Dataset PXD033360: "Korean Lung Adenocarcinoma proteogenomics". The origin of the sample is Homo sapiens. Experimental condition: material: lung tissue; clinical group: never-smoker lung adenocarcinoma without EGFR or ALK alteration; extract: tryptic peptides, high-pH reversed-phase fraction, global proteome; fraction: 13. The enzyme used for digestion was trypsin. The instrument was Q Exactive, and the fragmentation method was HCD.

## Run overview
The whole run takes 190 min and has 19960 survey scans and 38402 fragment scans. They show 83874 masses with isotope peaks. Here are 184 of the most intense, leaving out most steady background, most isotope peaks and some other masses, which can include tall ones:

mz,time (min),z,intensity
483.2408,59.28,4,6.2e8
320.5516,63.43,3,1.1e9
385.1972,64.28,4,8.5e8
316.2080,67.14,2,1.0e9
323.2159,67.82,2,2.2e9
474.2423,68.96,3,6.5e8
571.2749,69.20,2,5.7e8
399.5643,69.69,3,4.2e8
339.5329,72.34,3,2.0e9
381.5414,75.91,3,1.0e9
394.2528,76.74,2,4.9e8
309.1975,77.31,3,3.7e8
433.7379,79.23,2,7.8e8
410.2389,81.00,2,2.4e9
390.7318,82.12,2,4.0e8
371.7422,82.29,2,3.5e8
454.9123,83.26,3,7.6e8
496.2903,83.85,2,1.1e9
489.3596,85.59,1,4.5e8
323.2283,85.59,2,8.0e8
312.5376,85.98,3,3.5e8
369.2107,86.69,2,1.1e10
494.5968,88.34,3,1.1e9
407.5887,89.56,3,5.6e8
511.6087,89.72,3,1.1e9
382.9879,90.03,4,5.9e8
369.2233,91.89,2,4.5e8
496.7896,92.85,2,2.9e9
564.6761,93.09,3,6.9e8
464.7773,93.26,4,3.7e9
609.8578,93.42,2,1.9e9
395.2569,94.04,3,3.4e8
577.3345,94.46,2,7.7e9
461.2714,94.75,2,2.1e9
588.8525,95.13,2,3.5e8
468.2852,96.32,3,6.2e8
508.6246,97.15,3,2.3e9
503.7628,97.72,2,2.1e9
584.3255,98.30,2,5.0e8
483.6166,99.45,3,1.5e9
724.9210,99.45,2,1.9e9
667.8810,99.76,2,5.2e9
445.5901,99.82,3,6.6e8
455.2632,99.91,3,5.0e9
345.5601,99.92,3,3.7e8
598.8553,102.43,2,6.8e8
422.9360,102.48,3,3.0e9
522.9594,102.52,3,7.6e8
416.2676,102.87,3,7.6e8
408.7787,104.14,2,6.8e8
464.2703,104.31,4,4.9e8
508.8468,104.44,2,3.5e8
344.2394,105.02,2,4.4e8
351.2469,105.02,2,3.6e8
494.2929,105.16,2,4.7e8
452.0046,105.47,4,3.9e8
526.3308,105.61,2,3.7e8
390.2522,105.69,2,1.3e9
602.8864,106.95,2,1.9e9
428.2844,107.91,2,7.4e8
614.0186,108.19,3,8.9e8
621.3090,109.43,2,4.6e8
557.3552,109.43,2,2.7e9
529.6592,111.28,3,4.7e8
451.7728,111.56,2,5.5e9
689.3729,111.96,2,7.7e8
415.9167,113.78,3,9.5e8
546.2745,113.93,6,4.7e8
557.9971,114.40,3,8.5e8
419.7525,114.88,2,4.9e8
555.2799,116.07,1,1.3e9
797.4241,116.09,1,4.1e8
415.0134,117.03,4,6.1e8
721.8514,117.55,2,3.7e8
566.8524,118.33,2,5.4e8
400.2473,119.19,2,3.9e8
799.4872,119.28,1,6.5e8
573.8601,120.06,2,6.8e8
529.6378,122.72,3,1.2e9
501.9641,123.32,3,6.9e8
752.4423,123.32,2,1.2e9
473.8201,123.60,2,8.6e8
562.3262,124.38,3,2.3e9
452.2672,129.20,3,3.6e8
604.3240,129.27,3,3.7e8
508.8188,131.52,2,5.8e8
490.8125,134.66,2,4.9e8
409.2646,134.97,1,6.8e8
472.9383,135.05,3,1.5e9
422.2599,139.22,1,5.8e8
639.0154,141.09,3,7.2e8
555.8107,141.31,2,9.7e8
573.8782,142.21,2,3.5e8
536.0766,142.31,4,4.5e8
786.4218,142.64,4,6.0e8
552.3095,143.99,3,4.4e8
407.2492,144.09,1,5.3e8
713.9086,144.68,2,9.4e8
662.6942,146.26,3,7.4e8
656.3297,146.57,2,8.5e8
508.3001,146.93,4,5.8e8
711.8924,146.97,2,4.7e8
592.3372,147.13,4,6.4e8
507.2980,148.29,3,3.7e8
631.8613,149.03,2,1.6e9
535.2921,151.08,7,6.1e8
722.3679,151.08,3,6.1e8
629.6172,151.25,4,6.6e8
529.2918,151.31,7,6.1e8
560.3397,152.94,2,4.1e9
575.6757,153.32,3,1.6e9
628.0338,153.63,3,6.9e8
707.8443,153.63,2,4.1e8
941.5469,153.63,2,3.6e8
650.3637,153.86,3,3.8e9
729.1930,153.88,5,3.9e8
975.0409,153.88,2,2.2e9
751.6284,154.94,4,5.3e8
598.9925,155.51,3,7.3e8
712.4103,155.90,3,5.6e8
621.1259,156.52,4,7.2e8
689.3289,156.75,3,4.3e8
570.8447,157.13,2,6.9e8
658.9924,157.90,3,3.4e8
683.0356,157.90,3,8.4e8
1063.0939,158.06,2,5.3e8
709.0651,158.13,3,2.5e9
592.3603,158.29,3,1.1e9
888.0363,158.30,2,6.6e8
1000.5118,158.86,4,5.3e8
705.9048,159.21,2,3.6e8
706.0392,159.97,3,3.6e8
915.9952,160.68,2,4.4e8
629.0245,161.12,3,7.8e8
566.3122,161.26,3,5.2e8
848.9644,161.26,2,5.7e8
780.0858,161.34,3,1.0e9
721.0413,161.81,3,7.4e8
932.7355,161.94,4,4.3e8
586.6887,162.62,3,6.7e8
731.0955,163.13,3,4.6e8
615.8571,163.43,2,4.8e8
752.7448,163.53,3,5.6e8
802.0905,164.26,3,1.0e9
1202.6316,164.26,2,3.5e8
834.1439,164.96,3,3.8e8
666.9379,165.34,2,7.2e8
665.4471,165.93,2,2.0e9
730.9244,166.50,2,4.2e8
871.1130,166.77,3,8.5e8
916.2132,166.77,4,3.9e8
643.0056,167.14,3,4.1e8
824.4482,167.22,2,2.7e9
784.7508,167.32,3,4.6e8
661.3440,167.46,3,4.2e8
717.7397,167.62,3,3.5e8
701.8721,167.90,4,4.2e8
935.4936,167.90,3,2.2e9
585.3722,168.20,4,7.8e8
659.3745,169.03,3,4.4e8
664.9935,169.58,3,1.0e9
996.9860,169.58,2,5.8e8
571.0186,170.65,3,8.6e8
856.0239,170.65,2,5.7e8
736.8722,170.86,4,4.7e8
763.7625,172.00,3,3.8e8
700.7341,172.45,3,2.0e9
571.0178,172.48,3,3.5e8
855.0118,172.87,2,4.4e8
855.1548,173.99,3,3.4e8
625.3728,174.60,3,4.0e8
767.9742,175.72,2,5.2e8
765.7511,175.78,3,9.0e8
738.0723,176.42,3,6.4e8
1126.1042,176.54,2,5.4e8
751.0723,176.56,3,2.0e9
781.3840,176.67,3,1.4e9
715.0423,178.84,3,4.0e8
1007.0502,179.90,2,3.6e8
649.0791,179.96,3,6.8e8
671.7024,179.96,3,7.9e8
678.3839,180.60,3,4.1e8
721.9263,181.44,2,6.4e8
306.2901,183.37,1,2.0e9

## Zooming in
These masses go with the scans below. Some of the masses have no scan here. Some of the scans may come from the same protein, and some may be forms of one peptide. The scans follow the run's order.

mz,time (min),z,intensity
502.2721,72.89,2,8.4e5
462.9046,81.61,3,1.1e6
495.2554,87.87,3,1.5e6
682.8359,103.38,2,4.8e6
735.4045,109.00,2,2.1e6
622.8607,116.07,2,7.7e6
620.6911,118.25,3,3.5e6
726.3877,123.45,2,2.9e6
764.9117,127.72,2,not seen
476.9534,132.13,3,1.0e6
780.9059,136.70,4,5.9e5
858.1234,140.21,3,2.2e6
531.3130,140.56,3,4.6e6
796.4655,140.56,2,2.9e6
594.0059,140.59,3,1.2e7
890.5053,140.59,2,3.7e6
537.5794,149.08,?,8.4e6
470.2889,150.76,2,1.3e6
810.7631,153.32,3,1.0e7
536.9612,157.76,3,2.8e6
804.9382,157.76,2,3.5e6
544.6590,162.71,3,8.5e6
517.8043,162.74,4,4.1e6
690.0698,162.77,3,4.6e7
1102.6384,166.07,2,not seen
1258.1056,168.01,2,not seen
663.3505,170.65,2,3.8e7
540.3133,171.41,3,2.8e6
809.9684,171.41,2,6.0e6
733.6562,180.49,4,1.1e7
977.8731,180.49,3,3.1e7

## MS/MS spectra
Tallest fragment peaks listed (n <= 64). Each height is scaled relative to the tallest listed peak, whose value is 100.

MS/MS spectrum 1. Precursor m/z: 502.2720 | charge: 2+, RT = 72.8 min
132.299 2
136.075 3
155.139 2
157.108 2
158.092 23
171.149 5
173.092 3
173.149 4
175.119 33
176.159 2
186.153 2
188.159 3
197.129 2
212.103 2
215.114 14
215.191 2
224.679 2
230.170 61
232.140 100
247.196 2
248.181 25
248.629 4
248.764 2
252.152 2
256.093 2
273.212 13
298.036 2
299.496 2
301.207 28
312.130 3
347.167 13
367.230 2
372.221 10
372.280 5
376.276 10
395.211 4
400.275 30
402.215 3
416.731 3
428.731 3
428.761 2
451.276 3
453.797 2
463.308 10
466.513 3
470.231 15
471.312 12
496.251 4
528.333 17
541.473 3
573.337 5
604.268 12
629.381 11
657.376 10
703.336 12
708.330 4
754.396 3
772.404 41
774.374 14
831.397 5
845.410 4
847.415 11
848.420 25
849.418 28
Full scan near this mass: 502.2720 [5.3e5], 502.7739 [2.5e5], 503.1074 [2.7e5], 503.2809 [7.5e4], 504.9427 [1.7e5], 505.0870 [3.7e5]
Peaks accounted for:
- 157.11: y1-H2O
- 158.09: y1-NH3
- 175.12: y1
- 215.11: y2-NH3
- 230.17: intact tag
- 232.14: y2
- 273.21: a1
- 301.21: b1
- 347.17: y3
- 372.28: a2
- 400.28: b2
- 471.31: b3
- 528.33: b4
- 604.27: y6
- 629.38: a5
- 657.38: b5
- 703.34: y7
- 754.40: b6-H2O
- 772.40: b6
Proposed sequence: [TMT6plex]-AVAGEDGR
Confidence: almost certain, 99%
Competing matches: -
Protein: Heterogeneous nuclear ribonucleoproteins C1/C2 (HNRNPC, P07910) (or a close relative)

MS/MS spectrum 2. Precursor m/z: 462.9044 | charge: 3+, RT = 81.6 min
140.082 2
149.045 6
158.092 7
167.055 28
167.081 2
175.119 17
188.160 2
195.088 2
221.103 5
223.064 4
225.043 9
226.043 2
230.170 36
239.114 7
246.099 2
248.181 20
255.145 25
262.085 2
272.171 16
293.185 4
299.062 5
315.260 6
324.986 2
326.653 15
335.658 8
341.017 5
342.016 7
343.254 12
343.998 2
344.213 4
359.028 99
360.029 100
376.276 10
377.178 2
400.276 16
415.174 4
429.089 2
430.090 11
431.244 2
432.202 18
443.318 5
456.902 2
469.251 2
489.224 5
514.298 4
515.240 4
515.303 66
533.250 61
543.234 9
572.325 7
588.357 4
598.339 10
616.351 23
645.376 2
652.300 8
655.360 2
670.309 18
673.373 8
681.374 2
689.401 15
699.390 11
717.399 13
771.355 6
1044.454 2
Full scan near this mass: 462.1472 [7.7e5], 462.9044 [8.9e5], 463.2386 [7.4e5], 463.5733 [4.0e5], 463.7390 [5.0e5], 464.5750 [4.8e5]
Peaks accounted for:
- 158.09: y1-NH3
- 175.12: y1
- 221.10: internal TH-H2O
- 230.17: intact tag
- 239.11: internal TH
- 255.15: y2-NH3
- 262.09: internal TC[Carbamidomethyl]
- 272.17: y2
- 315.26: a1
- 326.65: y5-H2O++
- 335.66: y5++
- 343.25: b1
- 377.18: y6-H2O++
- 400.28: b2
- 415.17: y3-NH3
- 432.20: y3
- 456.90: parent-H2O+++
- 469.25: b7-H2O++
- 515.24: y4-H2O
- 515.30: b3
- 533.25: y4
- 588.36: a4
- 598.34: b4-H2O
- 616.35: b4
- 652.30: y5-H2O
- 670.31: y5
- 689.40: a5
- 699.39: b5-H2O
- 717.40: b5
- 771.36: y6
- 1044.45: y9
Proposed sequence: [TMT6plex]-LGDTTHTC[Carbamidomethyl]PR
Confidence: almost certain, 99%
Competing matches: -
Protein: Immunoglobulin heavy constant gamma 3 (IGHG3, P01860)

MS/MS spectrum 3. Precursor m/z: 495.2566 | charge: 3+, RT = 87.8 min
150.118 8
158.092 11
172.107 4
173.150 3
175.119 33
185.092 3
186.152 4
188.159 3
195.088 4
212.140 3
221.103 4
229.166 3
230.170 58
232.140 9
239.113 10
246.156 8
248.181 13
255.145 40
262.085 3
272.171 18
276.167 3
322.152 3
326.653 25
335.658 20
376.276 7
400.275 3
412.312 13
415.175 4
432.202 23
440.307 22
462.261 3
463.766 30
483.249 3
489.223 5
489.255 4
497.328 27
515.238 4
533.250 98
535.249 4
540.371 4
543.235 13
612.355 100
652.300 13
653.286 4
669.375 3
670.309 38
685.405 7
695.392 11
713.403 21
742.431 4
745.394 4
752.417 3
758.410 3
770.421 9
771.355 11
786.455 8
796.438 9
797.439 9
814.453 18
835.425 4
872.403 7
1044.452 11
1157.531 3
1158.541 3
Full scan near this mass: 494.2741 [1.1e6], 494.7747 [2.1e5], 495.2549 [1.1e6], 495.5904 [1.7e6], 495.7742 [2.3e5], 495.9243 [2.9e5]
Relative to scan 2, the neutral mass is about 97.06 Da heavier. The peaks in common include that scan's y1, y2, y3, y4, y5, y5++, y6 and y9. Shifted by that mass: that scan's b1 to 440.31 (b2 here), b2 to 497.33 (b3 here), b3 to 612.36 (b4 here), b4 to 713.40 (b5 here), b5 to 814.45 (b6 here).
Peaks accounted for:
- 158.09: y1-NH3
- 175.12: y1
- 221.10: internal TH-H2O
- 230.17: intact tag
- 239.11: internal TH
- 255.15: y2-NH3
- 262.09: internal TC[Carbamidomethyl]
- 272.17: y2
- 326.65: y5-H2O++
- 335.66: y5++
- 412.31: a2
- 415.18: y3-NH3
- 432.20: y3
- 440.31: b2
- 489.26: parent-H2O+++
- 497.33: b3
- 515.24: y4-H2O
- 533.25: y4
- 612.36: b4
- 652.30: y5-H2O
- 653.29: y5-NH3
- 670.31: y5
- 685.41: a5
- 695.39: b5-H2O
- 713.40: b5
- 771.36: y6
- 786.46: a6
- 796.44: b6-H2O
- 814.45: b6
- 872.40: y7
- 1044.45: y9
- 1157.53: y10
- 1158.54: y10 iso1
Proposed sequence: [TMT6plex]-PLGDTTHTC[Carbamidomethyl]PR
Confidence: almost certain, 99%
Competing matches: -
Protein: Immunoglobulin heavy constant gamma 3 (IGHG3, P01860)

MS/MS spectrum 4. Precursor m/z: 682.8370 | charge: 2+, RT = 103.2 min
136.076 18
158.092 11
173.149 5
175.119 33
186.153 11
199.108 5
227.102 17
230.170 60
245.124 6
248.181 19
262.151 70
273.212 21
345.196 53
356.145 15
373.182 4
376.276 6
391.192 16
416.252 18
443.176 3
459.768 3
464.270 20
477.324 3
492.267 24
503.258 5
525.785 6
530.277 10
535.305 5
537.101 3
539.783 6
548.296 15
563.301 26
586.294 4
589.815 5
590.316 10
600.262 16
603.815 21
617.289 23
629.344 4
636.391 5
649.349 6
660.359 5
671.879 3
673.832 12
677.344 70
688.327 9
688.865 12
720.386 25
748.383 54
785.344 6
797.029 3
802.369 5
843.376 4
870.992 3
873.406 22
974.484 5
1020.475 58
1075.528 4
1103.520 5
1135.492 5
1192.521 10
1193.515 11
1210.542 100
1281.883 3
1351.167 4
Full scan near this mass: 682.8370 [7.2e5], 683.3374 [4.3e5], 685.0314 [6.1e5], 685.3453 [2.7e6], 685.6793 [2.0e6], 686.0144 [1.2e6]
Peaks accounted for:
- 158.09: y1-NH3
- 175.12: y1
- 199.11: internal PE-CO
- 227.10: internal PE
- 230.17: intact tag
- 245.12: y2-NH3
- 262.15: y2
- 345.20: b1
- 356.15: internal PEE
- 373.18: y3-H2O
- 391.19: y3
- 443.18: internal PEES
- 464.27: a2
- 492.27: b2
- 535.31: a3
- 563.30: b3
- 600.26: y5-NH3
- 617.29: y5
- 649.35: a4
- 673.83: parent-H2O++
- 677.34: b4
- 688.33: y6
- 720.39: a5
- 748.38: b5
- 785.34: y7-NH3
- 802.37: y7
- 873.41: y8
- 974.48: b7
- 1020.48: y9
- 1075.53: a8
- 1103.52: b8
Proposed sequence: [TMT6plex]-DFANAPEESR
Confidence: almost certain, 99%
Competing matches: -
Protein: Serpin B3 (SERPINB3, P29508) (or a close relative)

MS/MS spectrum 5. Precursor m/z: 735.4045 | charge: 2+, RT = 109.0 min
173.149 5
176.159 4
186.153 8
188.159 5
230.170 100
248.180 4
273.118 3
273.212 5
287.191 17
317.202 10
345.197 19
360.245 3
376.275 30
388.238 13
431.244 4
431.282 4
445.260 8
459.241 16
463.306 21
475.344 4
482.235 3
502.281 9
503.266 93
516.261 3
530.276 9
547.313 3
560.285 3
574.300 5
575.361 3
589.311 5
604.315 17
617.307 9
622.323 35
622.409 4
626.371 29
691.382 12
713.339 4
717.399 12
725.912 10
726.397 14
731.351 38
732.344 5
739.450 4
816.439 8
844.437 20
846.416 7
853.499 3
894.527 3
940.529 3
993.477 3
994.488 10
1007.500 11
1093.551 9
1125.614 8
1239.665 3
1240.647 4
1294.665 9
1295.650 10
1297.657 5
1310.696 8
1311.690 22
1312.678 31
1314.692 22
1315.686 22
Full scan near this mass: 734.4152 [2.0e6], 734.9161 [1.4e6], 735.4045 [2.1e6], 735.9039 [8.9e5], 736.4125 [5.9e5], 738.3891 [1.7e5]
Peaks accounted for:
- 230.17: intact tag
- 273.12: internal NAS
- 317.20: a1
- 345.20: b1
- 376.28: y1
- 431.24: a2
- 459.24: b2
- 463.31: y2
- 502.28: a3
- 530.28: b3
- 589.31: a4
- 617.31: b4
- 626.37: y3
- 713.34: b5-H2O
- 726.40: parent-H2O++
- 731.35: b5
- 739.45: y4
- 816.44: a6
- 844.44: b6
- 853.50: y5
- 940.53: y6
- 1007.50: b7
- 1125.61: y8
Proposed sequence: [TMT6plex]-DNASNIYSK[TMT6plex]
Confidence: almost certain, 99%
Competing matches: -
Protein: Golgin subfamily A member 5 (GOLGA5, Q8TBA6)
Probable co-eluting peptide: [TMT6plex]-SQEGSQFVK[TMT6plex], 2+, precursor 734.41. Ions: b2 445.26, y2 475.34, b3 574.30, y3 622.41, b6 846.42, y6 894.53, b7 993.48

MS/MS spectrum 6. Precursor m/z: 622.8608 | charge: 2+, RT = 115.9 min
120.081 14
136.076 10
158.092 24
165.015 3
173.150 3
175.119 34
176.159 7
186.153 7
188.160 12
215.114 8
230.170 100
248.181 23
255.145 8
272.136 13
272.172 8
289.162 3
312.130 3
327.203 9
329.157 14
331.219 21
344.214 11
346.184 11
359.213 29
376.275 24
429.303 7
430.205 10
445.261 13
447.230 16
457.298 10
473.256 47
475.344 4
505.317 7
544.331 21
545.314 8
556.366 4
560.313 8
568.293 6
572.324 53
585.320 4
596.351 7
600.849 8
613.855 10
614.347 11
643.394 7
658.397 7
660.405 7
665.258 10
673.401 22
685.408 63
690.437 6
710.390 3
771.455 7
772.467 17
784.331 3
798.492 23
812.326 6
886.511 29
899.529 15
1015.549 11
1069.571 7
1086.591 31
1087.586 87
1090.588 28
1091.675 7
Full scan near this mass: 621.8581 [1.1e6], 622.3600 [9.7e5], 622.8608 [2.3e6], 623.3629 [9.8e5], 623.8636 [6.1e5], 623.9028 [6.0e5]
Peaks accounted for:
- 158.09: y1-NH3
- 175.12: y1
- 215.11: y2-NH3
- 230.17: intact tag
- 272.14: y3-NH3
- 289.16: y3
- 327.20: internal NVL
- 329.16: y4-NH3
- 331.22: a1
- 346.18: y4
- 359.21: b1
- 430.21: y5-NH3
- 445.26: a2
- 447.23: y5
- 473.26: b2
- 544.33: a3
- 560.31: y6
- 572.32: b3
- 613.86: parent-H2O++
- 614.35: parent-NH3++
- 673.40: y7
- 685.41: b4
- 772.47: y8
- 798.49: b5
- 886.51: y9
Proposed sequence: [TMT6plex]-ENVLITGGGR
Confidence: almost certain, 99%
Competing matches: -
Protein: Short-chain dehydrogenase/reductase 3 (DHRS3, O75911)

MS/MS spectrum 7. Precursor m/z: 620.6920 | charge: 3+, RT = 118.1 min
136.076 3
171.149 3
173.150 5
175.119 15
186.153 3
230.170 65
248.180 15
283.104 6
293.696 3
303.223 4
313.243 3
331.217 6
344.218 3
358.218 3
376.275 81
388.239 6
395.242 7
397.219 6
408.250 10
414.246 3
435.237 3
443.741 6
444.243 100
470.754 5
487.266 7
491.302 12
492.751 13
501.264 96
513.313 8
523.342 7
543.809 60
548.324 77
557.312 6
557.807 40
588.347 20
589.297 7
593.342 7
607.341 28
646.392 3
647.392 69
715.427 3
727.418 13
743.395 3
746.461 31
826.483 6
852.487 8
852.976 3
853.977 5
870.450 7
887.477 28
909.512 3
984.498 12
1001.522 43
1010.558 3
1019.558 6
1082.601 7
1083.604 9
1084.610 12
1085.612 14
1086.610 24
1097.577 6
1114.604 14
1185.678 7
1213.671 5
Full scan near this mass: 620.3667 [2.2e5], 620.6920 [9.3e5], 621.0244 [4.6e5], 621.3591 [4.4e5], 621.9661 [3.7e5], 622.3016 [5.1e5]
Peaks accounted for:
- 230.17: intact tag
- 293.70: b3++
- 358.22: b4++
- 376.28: y1
- 435.24: b6-H2O++
- 444.24: b6++
- 491.30: y2
- 492.75: b7-NH3++
- 501.26: b7++
- 548.32: y3
- 557.81: b8++
- 607.34: b9++
- 647.39: y4
- 715.43: b4
- 746.46: y5
- 870.45: b6-NH3
- 887.48: b6
- 984.50: b7-NH3
- 1001.52: b7
- 1086.61: a8
- 1097.58: b8-NH3
- 1114.60: b8
- 1185.68: a9
- 1213.67: b9
Proposed sequence: [TMT6plex]-LRSEGDNIVVGDK[TMT6plex]
Confidence: almost certain, 99%
Competing matches: -
Protein: Inositol 1,4,5-trisphosphate-gated calcium channel ITPR2 (ITPR2, Q14571)

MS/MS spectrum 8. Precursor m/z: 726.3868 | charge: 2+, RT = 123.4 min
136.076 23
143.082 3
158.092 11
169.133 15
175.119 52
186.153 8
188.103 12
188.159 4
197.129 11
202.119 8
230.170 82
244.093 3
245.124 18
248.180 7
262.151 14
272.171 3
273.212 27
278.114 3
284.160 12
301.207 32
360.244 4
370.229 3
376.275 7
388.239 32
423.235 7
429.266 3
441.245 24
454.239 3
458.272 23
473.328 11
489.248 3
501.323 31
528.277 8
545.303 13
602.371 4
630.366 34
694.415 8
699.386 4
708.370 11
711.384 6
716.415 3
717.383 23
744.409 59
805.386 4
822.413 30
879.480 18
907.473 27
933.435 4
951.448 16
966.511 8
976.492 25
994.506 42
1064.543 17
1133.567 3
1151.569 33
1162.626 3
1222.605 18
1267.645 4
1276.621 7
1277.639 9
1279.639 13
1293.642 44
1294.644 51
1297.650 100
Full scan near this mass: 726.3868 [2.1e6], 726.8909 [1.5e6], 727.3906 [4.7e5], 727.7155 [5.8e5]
Peaks accounted for:
- 136.08: imm. Y
- 158.09: y1-NH3
- 169.13: internal PV-CO
- 175.12: y1
- 197.13: internal PV
- 230.17: intact tag
- 244.09: internal EN
- 245.12: y2-NH3
- 262.15: y2
- 273.21: a1
- 278.11: internal NY
- 284.16: internal SPV
- 301.21: b1
- 360.24: a2
- 370.23: b2-H2O
- 388.24: b2
- 441.25: y4-NH3
- 458.27: y4
- 473.33: a3
- 501.32: b3
- 528.28: y5-NH3
- 545.30: y5
- 602.37: a4
- 630.37: b4
- 708.37: y6
- 716.42: a5
- 717.38: parent-H2O++
- 744.41: b5
- 805.39: y7-NH3
- 822.41: y7
- 879.48: a6
- 907.47: b6
- 933.44: y8-H2O
- 951.45: y8
- 966.51: a7
- 976.49: b7-H2O
- 994.51: b7
- 1064.54: y9
- 1133.57: y10-H2O
- 1151.57: y10
Proposed sequence: [TMT6plex]-ASLENYSPVSR
Confidence: almost certain, 99%
Competing matches: -
Protein: Cytochrome b-c1 complex subunit 2, mitochondrial (UQCRC2, P22695)

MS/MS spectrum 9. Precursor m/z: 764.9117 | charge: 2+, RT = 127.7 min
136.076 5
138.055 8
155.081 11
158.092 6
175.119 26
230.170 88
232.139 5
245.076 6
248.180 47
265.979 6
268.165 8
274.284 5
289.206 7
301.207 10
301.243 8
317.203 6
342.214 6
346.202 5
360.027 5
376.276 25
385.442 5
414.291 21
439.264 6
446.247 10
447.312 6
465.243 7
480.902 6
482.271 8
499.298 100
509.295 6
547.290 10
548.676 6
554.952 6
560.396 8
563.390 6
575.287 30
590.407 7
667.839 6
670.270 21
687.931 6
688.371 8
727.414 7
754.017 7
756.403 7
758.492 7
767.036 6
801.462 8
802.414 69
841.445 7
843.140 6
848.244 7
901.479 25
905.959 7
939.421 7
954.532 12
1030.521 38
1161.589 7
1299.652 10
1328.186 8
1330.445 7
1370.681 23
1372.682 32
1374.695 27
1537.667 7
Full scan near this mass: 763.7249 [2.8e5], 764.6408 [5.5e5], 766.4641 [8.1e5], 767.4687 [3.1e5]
Peaks accounted for:
- 155.08: internal PG
- 158.09: y1-NH3
- 175.12: y1
- 230.17: intact tag
- 232.14: y2
- 268.17: internal PGL
- 289.21: a1
- 317.20: b1
- 446.25: b2
- 482.27: y5-NH3
- 499.30: y5
- 547.29: a3
- 575.29: b3
- 688.37: b4
- 727.41: y7
- 756.40: parent-NH3++
- 802.41: b5
- 841.45: y8
- 901.48: b6
- 954.53: y9
- 1030.52: b7
Proposed sequence: [TMT6plex]-SEELNVEPGLGR
Confidence: almost certain, 99%
Competing matches: -
Protein: ETS domain-containing protein Elk-1 (ELK1, P19419)

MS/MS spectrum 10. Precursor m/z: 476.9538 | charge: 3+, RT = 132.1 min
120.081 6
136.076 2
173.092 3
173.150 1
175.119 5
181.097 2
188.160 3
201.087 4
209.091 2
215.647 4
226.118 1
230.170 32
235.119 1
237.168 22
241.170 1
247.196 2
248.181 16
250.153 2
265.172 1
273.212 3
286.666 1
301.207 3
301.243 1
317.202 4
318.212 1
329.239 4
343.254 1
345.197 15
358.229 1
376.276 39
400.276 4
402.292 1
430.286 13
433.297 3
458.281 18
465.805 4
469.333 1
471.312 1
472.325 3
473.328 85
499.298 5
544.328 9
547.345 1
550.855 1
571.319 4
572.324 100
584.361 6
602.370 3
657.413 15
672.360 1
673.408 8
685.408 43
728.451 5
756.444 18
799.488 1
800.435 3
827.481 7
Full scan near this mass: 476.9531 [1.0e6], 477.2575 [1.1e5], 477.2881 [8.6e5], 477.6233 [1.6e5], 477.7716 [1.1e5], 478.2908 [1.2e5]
Peaks accounted for:
- 173.09: internal AE-CO
- 201.09: internal AE
- 230.17: intact tag
- 237.17: y2++
- 317.20: a1
- 345.20: b1
- 376.28: y1
- 430.29: a2
- 458.28: b2
- 473.33: y2
- 544.33: a3
- 572.32: b3
- 584.36: y3-H2O
- 602.37: y3
- 657.41: a4
- 673.41: y4
- 685.41: b4
- 728.45: a5
- 756.44: b5
- 799.49: a6
- 827.48: b6
Proposed sequence: [TMT6plex]-DINLAAEPK[TMT6plex]
Confidence: almost certain, 99%
Competing matches: -
Protein: Heterogeneous nuclear ribonucleoproteins C1/C2 (HNRNPC, P07910) (or a close relative)

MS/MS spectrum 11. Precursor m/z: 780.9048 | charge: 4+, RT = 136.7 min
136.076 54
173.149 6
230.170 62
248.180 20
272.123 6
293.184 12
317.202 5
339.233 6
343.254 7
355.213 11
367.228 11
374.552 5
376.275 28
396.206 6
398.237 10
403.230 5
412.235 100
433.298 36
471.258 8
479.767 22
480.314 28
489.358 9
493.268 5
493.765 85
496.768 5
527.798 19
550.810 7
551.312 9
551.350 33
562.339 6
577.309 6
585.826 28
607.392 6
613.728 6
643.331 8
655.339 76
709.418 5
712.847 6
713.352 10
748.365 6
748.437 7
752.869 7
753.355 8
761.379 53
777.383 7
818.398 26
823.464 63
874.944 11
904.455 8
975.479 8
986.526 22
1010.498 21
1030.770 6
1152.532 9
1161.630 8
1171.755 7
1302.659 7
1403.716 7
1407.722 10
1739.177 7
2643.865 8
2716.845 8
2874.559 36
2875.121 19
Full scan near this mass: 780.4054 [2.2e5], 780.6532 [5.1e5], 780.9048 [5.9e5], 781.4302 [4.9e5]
Peaks accounted for:
- 136.08: imm. Y
- 230.17: intact tag
- 272.12: internal AAE
- 339.23: a1
- 355.21: b5++
- 367.23: b1
- 376.28: y1
- 403.23: b6-H2O++
- 412.24: b6++
- 433.30: y2
- 480.31: b2
- 493.77: b7++
- 551.35: b3
- 562.34: y3
- 577.31: b9-NH3++
- 585.83: b9++
- 655.34: y9++
- 709.42: b5
- 712.85: y10++
- 713.35: y10++ iso1
- 752.87: y11-NH3++
- 761.38: y11++
- 818.40: y12++
- 823.46: b6
- 874.94: y13++
- 986.53: b7
- 1010.50: y16++
Proposed sequence: [TMT6plex]-HLATGNYLAAELNPDYRDAQNEGK[TMT6plex] via the M+2 peak
Confidence: almost certain, 99%
Competing matches: -
Protein: Inositol 1,4,5-trisphosphate-gated calcium channel ITPR2 (ITPR2, Q14571)

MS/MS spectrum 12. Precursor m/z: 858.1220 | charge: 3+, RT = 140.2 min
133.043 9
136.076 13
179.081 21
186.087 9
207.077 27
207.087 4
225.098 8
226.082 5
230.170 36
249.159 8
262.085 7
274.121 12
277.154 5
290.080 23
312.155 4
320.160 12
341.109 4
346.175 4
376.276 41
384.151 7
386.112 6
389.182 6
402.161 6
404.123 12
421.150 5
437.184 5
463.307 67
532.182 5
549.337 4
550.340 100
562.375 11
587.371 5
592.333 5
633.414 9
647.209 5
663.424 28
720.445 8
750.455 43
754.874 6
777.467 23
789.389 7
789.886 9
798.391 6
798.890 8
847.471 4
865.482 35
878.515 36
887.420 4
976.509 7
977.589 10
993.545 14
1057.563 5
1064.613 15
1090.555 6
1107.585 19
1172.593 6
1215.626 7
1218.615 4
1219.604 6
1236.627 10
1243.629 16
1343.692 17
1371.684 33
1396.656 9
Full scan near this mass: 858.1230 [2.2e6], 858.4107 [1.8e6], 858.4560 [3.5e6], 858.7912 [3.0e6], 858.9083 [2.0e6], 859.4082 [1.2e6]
Peaks accounted for:
- 230.17: intact tag
- 376.28: y1
- 384.15: b4-H2O
- 402.16: b4
- 463.31: y2
- 562.38: y3
- 592.33: y10-H2O++
- 633.41: y4
- 720.45: y5
- 754.87: b14++
- 777.47: y6
- 789.39: b15-H2O++
- 789.89: b15-H2O++ iso1
- 798.39: b15++
- 798.89: b15++ iso1
- 878.52: y7
- 887.42: b8
- 977.59: y8
- 1064.61: y9
- 1172.59: b11
- 1215.63: a12
- 1243.63: b12
- 1343.69: a13
- 1371.68: b13
Proposed sequence: [Acetyl]-SGQSLTDRITAAQHSVTGSAVSK[TMT6plex]
Confidence: almost certain, 99%
Competing matches: -
Protein: Phosphatidylinositol-binding clathrin assembly protein (PICALM, Q13492)

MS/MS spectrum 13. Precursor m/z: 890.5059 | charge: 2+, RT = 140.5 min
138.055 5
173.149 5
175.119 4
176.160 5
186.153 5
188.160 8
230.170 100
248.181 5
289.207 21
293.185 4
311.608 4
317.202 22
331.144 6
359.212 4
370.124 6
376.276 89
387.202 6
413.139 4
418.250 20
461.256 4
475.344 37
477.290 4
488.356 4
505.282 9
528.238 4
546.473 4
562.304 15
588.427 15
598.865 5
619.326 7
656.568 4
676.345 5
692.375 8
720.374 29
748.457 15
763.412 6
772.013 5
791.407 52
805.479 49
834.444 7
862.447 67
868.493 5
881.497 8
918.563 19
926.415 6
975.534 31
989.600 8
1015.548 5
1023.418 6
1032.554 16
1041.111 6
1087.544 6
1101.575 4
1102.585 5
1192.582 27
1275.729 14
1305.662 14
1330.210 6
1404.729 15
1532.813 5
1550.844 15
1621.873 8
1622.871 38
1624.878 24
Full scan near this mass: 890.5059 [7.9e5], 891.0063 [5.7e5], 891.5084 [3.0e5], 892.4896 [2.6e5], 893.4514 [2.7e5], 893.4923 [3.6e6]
Peaks accounted for:
- 230.17: intact tag
- 289.21: a1
- 317.20: b1
- 331.14: internal LGC[Carbamidomethyl]
- 376.28: y1
- 418.25: b2
- 475.34: y2
- 477.29: a3
- 505.28: b3
- 562.30: b4
- 588.43: y3
- 619.33: b5
- 692.38: a6
- 720.37: b6
- 748.46: y4
- 763.41: a7
- 791.41: b7
- 805.48: y5
- 862.45: b8
- 881.50: parent-H2O++
- 918.56: y6
- 975.53: b9
- 989.60: y7
- 1032.55: b10
- 1192.58: b11
- 1275.73: y11
- 1305.66: b12
- 1404.73: b13
Proposed sequence: [TMT6plex]-STSGGTAALGC[Carbamidomethyl]LVK[TMT6plex]
Confidence: almost certain, 99%
Competing matches: -
Protein: Immunoglobulin heavy constant gamma 3 (IGHG3, P01860) (or a close relative)

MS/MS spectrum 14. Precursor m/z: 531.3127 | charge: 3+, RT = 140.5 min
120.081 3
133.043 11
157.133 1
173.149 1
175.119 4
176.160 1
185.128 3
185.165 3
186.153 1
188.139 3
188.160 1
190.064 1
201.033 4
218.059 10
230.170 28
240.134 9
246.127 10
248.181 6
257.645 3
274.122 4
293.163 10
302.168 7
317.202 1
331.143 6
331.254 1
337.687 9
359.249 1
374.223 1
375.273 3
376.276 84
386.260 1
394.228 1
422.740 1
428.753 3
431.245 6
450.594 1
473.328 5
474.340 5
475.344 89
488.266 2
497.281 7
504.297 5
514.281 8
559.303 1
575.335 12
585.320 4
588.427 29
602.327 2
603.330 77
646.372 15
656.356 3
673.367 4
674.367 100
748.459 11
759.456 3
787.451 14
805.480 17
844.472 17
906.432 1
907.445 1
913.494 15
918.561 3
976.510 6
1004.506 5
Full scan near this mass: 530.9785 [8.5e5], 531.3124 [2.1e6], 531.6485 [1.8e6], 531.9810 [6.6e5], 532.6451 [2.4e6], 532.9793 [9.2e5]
Relative to scan 13, the neutral mass is about 188.08 Da lighter. The two peak together, so the shorter may have broken off the longer in the ion source. Recurring here: scan 13's b1, y1, y2, y3, y4, y5 and y6. Moved by the same mass: scan 13's b4 to 374.22 (b2 here), b5 to 431.25 (b3 here), b7 to 603.33 (b5 here), b8 to 674.37 (b6 here), b9 to 787.45 (b7 here).
Peaks accounted for:
- 133.04: imm. C(cam)
- 157.13: internal AL-CO
- 185.13: internal AL
- 190.06: internal GC[Carbamidomethyl]-CO
- 218.06: internal GC[Carbamidomethyl]
- 230.17: intact tag
- 246.13: internal C[Carbamidomethyl]L-CO
- 274.12: internal C[Carbamidomethyl]L
- 317.20: b1
- 331.14: internal LGC[Carbamidomethyl]
- 359.25: y1-NH3
- 374.22: b2
- 376.28: y1
- 431.25: b3
- 475.34: y2
- 514.28: b4-H2O
- 575.34: a5
- 585.32: b5-H2O
- 588.43: y3
- 603.33: b5
- 646.37: a6
- 656.36: b6-H2O
- 674.37: b6
- 748.46: y4
- 759.46: a7
- 787.45: b7
- 805.48: y5
- 844.47: b8
- 918.56: y6
- 976.51: a9
- 1004.51: b9
Proposed sequence: [TMT6plex]-SGGTAALGC[Carbamidomethyl]LVK[TMT6plex]
Confidence: almost certain, 99%
Competing matches: -
Protein: Immunoglobulin heavy constant gamma 3 (IGHG3, P01860) (or a close relative)

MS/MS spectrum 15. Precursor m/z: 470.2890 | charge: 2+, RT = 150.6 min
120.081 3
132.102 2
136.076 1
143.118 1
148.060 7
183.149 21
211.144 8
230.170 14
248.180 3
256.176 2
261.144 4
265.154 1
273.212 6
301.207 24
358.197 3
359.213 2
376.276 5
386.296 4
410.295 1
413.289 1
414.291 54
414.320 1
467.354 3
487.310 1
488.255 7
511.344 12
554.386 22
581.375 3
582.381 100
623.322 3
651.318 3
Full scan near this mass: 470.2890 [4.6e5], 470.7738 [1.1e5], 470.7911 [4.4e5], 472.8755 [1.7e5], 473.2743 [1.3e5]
Peaks accounted for:
- 148.06: y1
- 183.15: internal LP-CO
- 211.14: internal LP
- 230.17: intact tag
- 261.14: y2
- 273.21: a1
- 301.21: b1
- 358.20: y3
- 386.30: a2
- 414.29: b2
- 511.34: b3
- 554.39: a4
- 582.38: b4
Proposed sequence: [TMT6plex]-ALPAPIE
Confidence: almost certain, 99%
Competing matches: -
Protein: Immunoglobulin heavy constant gamma 3 (IGHG3, P01860) (or a close relative)

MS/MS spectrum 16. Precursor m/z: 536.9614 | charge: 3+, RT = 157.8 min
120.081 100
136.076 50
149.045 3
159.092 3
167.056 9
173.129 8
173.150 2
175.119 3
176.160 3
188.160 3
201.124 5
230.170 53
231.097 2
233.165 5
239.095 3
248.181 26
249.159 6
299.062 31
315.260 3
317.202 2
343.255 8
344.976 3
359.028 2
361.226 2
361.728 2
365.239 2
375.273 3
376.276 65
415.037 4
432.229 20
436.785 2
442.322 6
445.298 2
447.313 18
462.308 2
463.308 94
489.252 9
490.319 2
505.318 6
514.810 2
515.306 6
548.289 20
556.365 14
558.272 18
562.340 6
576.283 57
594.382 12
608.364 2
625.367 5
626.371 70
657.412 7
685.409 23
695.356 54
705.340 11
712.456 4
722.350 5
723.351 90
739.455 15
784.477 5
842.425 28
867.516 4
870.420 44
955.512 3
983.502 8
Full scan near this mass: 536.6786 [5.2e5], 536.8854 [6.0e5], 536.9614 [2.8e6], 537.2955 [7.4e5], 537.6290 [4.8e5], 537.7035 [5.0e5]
Peaks accounted for:
- 120.08: imm. F
- 136.08: imm. Y
- 230.17: intact tag
- 317.20: b1
- 361.23: y4-H2O++
- 376.28: y1
- 432.23: b2
- 445.30: y2-H2O
- 463.31: y2
- 489.25: b3
- 548.29: a4
- 558.27: b4-H2O
- 576.28: b4
- 608.36: y3-H2O
- 626.37: y3
- 695.36: a5
- 705.34: b5-H2O
- 723.35: b5
- 739.46: y4
- 842.43: a6
- 870.42: b6
- 955.51: a7
- 983.50: b7
Proposed sequence: [TMT6plex]-SDGSFFLYSK[TMT6plex]
Confidence: almost certain, 99%
Competing matches: -
Protein: Immunoglobulin heavy constant gamma 3 (IGHG3, P01860) (or a close relative)

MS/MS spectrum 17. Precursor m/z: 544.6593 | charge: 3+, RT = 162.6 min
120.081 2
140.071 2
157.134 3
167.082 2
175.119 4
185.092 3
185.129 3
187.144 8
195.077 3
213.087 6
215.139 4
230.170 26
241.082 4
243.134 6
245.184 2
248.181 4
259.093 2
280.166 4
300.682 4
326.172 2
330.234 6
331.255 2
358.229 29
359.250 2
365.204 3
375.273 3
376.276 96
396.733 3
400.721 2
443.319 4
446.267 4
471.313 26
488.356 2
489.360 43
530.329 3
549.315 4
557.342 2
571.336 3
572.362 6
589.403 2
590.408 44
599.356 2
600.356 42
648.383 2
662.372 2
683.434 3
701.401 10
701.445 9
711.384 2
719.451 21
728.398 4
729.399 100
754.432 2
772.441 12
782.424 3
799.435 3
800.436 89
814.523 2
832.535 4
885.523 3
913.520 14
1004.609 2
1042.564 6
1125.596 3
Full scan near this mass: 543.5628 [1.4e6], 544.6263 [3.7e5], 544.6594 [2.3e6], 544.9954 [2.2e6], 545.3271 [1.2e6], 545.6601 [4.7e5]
Peaks accounted for:
- 157.13: internal AL-CO
- 185.13: internal AL
- 187.14: internal TL-CO
- 215.14: internal TL
- 230.17: intact tag
- 241.08: internal EE-H2O
- 243.13: internal LE
- 245.18: y2++
- 259.09: internal EE
- 330.23: a1
- 358.23: b1
- 359.25: y1-NH3
- 376.28: y1
- 443.32: a2
- 471.31: b2
- 489.36: y2
- 572.36: a3
- 590.41: y3
- 600.36: b3
- 701.40: a4
- 701.45: y4-H2O
- 711.38: b4-H2O
- 719.45: y4
- 729.40: b4
- 772.44: a5
- 782.42: b5-H2O
- 800.44: b5
- 814.52: y5-H2O
- 832.54: y5
- 885.52: a6
- 913.52: b6
- 1042.56: b7
- 1125.60: b8-H2O
Proposed sequence: [TMT6plex]-QLEEALETLK[TMT6plex]
Confidence: almost certain, 99%
Competing matches: -
Protein: Protein bicaudal D homolog 2 (BICD2, Q8TD16) (or a close relative)

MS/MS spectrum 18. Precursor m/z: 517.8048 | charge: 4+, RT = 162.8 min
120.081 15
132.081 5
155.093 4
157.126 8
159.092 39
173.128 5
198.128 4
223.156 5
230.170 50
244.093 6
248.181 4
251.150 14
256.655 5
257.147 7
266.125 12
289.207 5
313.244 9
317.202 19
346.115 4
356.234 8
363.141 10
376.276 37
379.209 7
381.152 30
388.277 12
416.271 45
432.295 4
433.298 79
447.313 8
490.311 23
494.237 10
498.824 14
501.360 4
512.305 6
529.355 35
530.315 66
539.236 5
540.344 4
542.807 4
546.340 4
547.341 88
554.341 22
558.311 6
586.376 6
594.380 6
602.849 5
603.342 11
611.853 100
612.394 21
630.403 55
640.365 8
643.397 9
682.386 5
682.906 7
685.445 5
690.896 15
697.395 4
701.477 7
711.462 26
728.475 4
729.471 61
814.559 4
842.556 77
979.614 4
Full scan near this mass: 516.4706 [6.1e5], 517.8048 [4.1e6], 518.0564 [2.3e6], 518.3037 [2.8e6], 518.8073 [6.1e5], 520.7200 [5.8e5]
Peaks accounted for:
- 159.09: imm. W
- 223.16: internal LH-CO
- 230.17: intact tag
- 244.09: internal QD
- 251.15: internal LH
- 266.13: internal HQ
- 289.21: a1
- 317.20: b1
- 376.28: y1
- 379.21: internal LHQ
- 381.15: internal HQD
- 388.28: a2
- 416.27: b2
- 433.30: y2
- 490.31: b7++
- 494.24: internal LHQD
- 501.36: a3
- 529.36: b3
- 530.32: y3-NH3
- 547.34: y3
- 554.34: b8++
- 602.85: b9-H2O++
- 603.34: b9-NH3++
- 611.85: b9++
- 612.39: b4-H2O
- 630.40: b4
- 643.40: y4-NH3
- 701.48: a5
- 711.46: b5-H2O
- 729.47: b5
- 814.56: a6
- 842.56: b6
- 979.61: b7
Proposed sequence: [TMT6plex]-SVLTVLHQDWLNGK[TMT6plex]
Confidence: almost certain, 99%
Competing matches: -
Protein: Immunoglobulin heavy constant gamma 3 (IGHG3, P01860) (or a close relative)

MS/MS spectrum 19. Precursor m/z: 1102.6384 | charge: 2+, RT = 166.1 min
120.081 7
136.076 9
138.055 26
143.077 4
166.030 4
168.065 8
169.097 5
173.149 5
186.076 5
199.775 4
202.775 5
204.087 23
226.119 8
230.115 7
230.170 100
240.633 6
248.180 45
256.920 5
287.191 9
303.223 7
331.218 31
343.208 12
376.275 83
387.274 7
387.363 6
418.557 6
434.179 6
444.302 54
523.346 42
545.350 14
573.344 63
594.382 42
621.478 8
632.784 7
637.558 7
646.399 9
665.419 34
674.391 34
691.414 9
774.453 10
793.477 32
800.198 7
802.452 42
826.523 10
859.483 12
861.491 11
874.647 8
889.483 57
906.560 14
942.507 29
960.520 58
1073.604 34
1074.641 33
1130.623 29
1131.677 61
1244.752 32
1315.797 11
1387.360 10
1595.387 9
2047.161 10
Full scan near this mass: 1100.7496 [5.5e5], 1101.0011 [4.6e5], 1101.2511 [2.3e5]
Peaks accounted for:
- 120.08: imm. F
- 169.10: internal PA
- 226.12: internal GPA
- 230.12: internal TQ
- 230.17: intact tag
- 303.22: a1
- 331.22: b1
- 376.28: y1
- 444.30: b2
- 523.35: y2
- 545.35: a3
- 573.34: b3
- 594.38: y3
- 646.40: a4
- 665.42: y4
- 674.39: b4
- 774.45: a5
- 793.48: y5
- 802.45: b5
- 861.49: a6
- 889.48: b6
- 906.56: y6
- 942.51: b7-H2O
- 960.52: b7
- 1073.60: b8
- 1074.64: y8
- 1130.62: b9
- 1131.68: y9
- 1244.75: y10
- 1315.80: y11
Proposed sequence: [TMT6plex]-TLETQSALGPALQAAFK[TMT6plex]
Confidence: almost certain, 99%
Competing matches: -
Protein: Protein transport protein Sec24A (SEC24A, O95486)

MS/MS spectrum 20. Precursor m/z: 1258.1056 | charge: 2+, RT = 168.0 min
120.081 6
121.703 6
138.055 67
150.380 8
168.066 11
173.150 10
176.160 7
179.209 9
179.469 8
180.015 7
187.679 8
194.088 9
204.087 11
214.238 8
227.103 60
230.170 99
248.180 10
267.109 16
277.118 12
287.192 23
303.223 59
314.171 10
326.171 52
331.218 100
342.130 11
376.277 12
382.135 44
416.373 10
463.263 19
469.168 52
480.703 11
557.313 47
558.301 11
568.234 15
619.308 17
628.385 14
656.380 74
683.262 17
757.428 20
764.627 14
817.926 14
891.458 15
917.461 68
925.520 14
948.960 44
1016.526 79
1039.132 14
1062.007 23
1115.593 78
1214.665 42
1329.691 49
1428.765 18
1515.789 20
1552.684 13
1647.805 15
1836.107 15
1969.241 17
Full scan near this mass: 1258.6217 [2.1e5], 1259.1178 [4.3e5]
Peaks accounted for:
- 120.08: imm. F
- 227.10: internal PE
- 230.17: intact tag
- 267.11: internal HE
- 277.12: y2-NH3
- 303.22: a1
- 314.17: internal VVD
- 326.17: internal PEV
- 331.22: b1
- 342.13: internal EDP
- 382.14: internal HED
- 469.17: internal SHED
- 557.31: b3
- 619.31: y5
- 628.39: a4
- 656.38: b4
- 757.43: b5
- 817.93: b13-H2O++
- 891.46: b14++
- 917.46: b6
- 948.96: b15++
- 1016.53: b7
- 1062.01: b17++
- 1115.59: b8
- 1214.67: b9
- 1329.69: b10
- 1428.77: b11
- 1515.79: b12
Proposed sequence: [TMT6plex]-TPEVTC[Carbamidomethyl]VVVDVSHEDPEVQF
Confidence: highly likely, 90%
Competing matches: -
Protein: Immunoglobulin heavy constant gamma 3 (IGHG3, P01860) (or a close relative)

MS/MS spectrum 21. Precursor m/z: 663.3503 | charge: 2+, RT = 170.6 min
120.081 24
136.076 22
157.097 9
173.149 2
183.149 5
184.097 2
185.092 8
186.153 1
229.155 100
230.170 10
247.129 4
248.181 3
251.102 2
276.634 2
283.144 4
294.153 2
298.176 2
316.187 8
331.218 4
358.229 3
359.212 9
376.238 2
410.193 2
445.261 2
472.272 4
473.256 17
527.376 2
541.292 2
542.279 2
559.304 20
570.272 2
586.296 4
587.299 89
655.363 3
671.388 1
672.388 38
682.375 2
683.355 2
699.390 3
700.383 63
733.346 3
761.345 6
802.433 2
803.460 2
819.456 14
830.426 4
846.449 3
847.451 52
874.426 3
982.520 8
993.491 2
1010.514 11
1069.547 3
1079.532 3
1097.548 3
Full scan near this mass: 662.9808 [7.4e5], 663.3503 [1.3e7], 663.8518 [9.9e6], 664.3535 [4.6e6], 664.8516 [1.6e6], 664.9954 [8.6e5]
Peaks accounted for:
- 120.08: imm. F
- 136.08: imm. Y
- 157.10: internal SP-CO
- 185.09: internal SP
- 229.16: y2
- 230.17: intact tag
- 251.10: internal YS
- 298.18: y3-H2O
- 316.19: y3
- 331.22: a1
- 359.21: b1
- 445.26: a2
- 473.26: b2
- 559.30: a3
- 570.27: b3-NH3
- 587.30: b3
- 672.39: a4
- 682.38: b4-H2O
- 683.36: b4-NH3
- 700.38: b4
- 819.46: a5
- 830.43: b5-NH3
- 847.45: b5
- 982.52: a6
- 993.49: b6-NH3
- 1010.51: b6
- 1069.55: a7
- 1079.53: b7-H2O
- 1097.55: b7
Proposed sequence: [TMT6plex]-ENNIFYSPI
Confidence: almost certain, 99%
Competing matches: -
Protein: Serpin B3 (SERPINB3, P29508) (or a close relative)

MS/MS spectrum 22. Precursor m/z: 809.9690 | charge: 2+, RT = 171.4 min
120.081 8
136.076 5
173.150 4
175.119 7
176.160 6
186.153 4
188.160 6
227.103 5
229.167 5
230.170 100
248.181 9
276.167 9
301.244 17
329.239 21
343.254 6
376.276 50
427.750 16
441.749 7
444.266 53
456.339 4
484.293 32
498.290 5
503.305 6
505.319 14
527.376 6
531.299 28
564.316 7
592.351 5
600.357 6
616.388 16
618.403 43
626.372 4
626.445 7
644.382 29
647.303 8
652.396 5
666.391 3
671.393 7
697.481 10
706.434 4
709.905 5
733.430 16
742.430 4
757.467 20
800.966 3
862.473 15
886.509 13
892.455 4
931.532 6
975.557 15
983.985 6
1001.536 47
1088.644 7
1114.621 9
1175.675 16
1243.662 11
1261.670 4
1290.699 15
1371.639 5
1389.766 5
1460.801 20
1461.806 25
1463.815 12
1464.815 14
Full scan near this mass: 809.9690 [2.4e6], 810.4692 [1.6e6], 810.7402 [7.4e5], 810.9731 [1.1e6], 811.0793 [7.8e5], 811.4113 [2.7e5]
Peaks accounted for:
- 230.17: intact tag
- 301.24: a1
- 329.24: b1
- 376.28: y1
- 444.27: b2
- 503.31: a3
- 505.32: y2
- 531.30: b3
- 616.39: a4
- 618.40: y3
- 626.37: b4-H2O
- 644.38: b4
- 733.43: y4
- 757.47: b5
- 800.97: parent-H2O++
- 862.47: y5
- 886.51: b6
- 975.56: y6
- 1001.54: b7
- 1088.64: y7
- 1114.62: b8
- 1175.68: y8
- 1243.66: b9
- 1290.70: y9
Proposed sequence: [TMT6plex]-VDSLLEN[Deamidated]LEK[TMT6plex]
Confidence: almost certain, 99%
Competing matches: -
Protein: Heterogeneous nuclear ribonucleoproteins C1/C2 (HNRNPC, P07910) (or a close relative)

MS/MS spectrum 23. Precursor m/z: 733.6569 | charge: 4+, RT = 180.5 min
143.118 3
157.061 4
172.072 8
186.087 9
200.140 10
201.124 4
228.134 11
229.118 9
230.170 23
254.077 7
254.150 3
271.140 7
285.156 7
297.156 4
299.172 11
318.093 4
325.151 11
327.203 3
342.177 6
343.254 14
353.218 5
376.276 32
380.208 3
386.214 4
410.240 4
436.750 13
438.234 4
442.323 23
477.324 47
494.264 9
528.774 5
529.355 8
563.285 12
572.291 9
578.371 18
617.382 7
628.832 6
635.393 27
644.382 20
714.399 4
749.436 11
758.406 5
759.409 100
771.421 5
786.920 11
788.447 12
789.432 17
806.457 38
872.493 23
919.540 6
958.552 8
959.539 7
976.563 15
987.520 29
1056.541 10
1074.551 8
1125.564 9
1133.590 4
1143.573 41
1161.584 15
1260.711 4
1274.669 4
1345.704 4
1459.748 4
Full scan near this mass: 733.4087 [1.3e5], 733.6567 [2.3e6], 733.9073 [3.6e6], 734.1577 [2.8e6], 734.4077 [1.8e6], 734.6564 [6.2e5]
Peaks accounted for:
- 172.07: internal GN
- 186.09: internal AN
- 200.14: internal NL-CO
- 201.12: internal SL
- 228.13: internal NL
- 229.12: internal DL
- 230.17: intact tag
- 271.14: internal VGN
- 285.16: internal GNL
- 299.17: internal LAN
- 318.09: internal SDD
- 327.20: internal NLV
- 342.18: internal GNLG
- 343.25: b1
- 376.28: y1
- 442.32: b2
- 477.32: y2
- 529.36: b3
- 578.37: y3
- 617.38: y4-H2O
- 635.39: y4
- 644.38: b4
- 749.44: y5
- 759.41: b5
- 788.45: y6-H2O
- 789.43: y6-NH3
- 806.46: y6
- 872.49: b6
- 919.54: y7
- 958.55: y8-H2O
- 959.54: y8-NH3
- 976.56: y8
- 987.52: b7
- 1056.54: b8-H2O
- 1074.55: b8
- 1133.59: a9
- 1143.57: b9-H2O
- 1161.58: b9
- 1260.71: y11
- 1274.67: b10
- 1345.70: b11
- 1459.75: b12
Proposed sequence: [TMT6plex]-LVSDDLDSSLANLVGNLGIGNGTTK[TMT6plex]
Confidence: almost certain, 99%
Competing matches: -
Protein: Phosphatidylinositol-binding clathrin assembly protein (PICALM, Q13492)

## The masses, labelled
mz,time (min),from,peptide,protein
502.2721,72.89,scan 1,[TMT6plex]-AVAGEDGR,HNRNPC (or a close relative)
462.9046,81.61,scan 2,[TMT6plex]-LGDTTHTC[Carbamidomethyl]PR,IGHG3
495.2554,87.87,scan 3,[TMT6plex]-PLGDTTHTC[Carbamidomethyl]PR,IGHG3
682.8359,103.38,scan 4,[TMT6plex]-DFANAPEESR,SERPINB3 (or a close relative)
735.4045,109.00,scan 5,[TMT6plex]-DNASNIYSK[TMT6plex],GOLGA5
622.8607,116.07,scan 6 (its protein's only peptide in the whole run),[TMT6plex]-ENVLITGGGR,DHRS3 (rests on one peptide)
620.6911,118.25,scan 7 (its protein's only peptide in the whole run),[TMT6plex]-LRSEGDNIVVGDK[TMT6plex],ITPR2 (rests on one peptide)
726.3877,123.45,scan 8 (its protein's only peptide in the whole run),[TMT6plex]-ASLENYSPVSR,UQCRC2 (rests on one peptide)
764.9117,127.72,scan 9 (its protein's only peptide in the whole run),[TMT6plex]-SEELNVEPGLGR,ELK1 (rests on one peptide)
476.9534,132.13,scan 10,[TMT6plex]-DINLAAEPK[TMT6plex],HNRNPC (or a close relative)
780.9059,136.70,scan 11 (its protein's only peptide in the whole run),[TMT6plex]-HLATGNYLAAELNPDYRDAQNEGK[TMT6plex] via the M+2 peak,ITPR2 (rests on one peptide)
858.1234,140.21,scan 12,[Acetyl]-SGQSLTDRITAAQHSVTGSAVSK[TMT6plex],PICALM
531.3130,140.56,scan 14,[TMT6plex]-SGGTAALGC[Carbamidomethyl]LVK[TMT6plex],IGHG3 (or a close relative)
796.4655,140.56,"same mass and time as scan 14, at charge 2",[TMT6plex]-SGGTAALGC[Carbamidomethyl]LVK[TMT6plex],IGHG3 (or a close relative)
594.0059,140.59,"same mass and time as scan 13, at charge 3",[TMT6plex]-STSGGTAALGC[Carbamidomethyl]LVK[TMT6plex],IGHG3 (or a close relative)
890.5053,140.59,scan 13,[TMT6plex]-STSGGTAALGC[Carbamidomethyl]LVK[TMT6plex],IGHG3 (or a close relative)
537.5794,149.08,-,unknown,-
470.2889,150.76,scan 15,[TMT6plex]-ALPAPIE,IGHG3 (or a close relative)
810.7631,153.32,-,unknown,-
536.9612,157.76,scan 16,[TMT6plex]-SDGSFFLYSK[TMT6plex],IGHG3 (or a close relative)
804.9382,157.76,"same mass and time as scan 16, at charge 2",[TMT6plex]-SDGSFFLYSK[TMT6plex],IGHG3 (or a close relative)
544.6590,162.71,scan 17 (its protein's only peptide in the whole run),[TMT6plex]-QLEEALETLK[TMT6plex],BICD2 (or a close relative) (rests on one peptide)
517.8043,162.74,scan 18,[TMT6plex]-SVLTVLHQDWLNGK[TMT6plex],IGHG3 (or a close relative)
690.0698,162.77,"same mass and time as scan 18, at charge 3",[TMT6plex]-SVLTVLHQDWLNGK[TMT6plex],IGHG3 (or a close relative)
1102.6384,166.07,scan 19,[TMT6plex]-TLETQSALGPALQAAFK[TMT6plex],SEC24A
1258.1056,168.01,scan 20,[TMT6plex]-TPEVTC[Carbamidomethyl]VVVDVSHEDPEVQF,IGHG3 (or a close relative)
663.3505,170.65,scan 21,[TMT6plex]-ENNIFYSPI,SERPINB3 (or a close relative)
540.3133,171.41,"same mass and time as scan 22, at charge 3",[TMT6plex]-VDSLLEN[Deamidated]LEK[TMT6plex],HNRNPC (or a close relative)
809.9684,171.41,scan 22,[TMT6plex]-VDSLLEN[Deamidated]LEK[TMT6plex],HNRNPC (or a close relative)
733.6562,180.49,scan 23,[TMT6plex]-LVSDDLDSSLANLVGNLGIGNGTTK[TMT6plex],PICALM
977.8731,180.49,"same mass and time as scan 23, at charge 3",[TMT6plex]-LVSDDLDSSLANLVGNLGIGNGTTK[TMT6plex],PICALM

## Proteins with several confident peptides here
- Scans 1, 10 and 22: 3 peptides of Heterogeneous nuclear ribonucleoproteins C1/C2 (HNRNPC, P07910). These scans cover residues 66-73, 81-89 and 207-216 of its 306 residues. Each could also come from a close relative.
- Scans 2, 3, 13, 14, 15, 16, 18 and 20: 8 peptides of Immunoglobulin heavy constant gamma 3 (IGHG3, P01860). These scans cover residues 17-30, 103-113, 186-205, 234-247, 257-263 and 330-339 of its 446 residues. 6 of the peptides could also come from a close relative.
- Scans 4 and 21: 2 peptides of Serpin B3 (SERPINB3, P29508). These scans cover residues 24-32 and 135-144 of its 390 residues. Each could also come from a close relative.
- Scans 7 and 11: 2 peptides of Inositol 1,4,5-trisphosphate-gated calcium channel ITPR2 (ITPR2, Q14571). These scans cover residues 169-181 and 307-330 of its 2701 residues.
- Scans 12 and 23: 2 peptides of Phosphatidylinositol-binding clathrin assembly protein (PICALM, Q13492). These scans cover residues 2-24 and 535-559 of its 652 residues.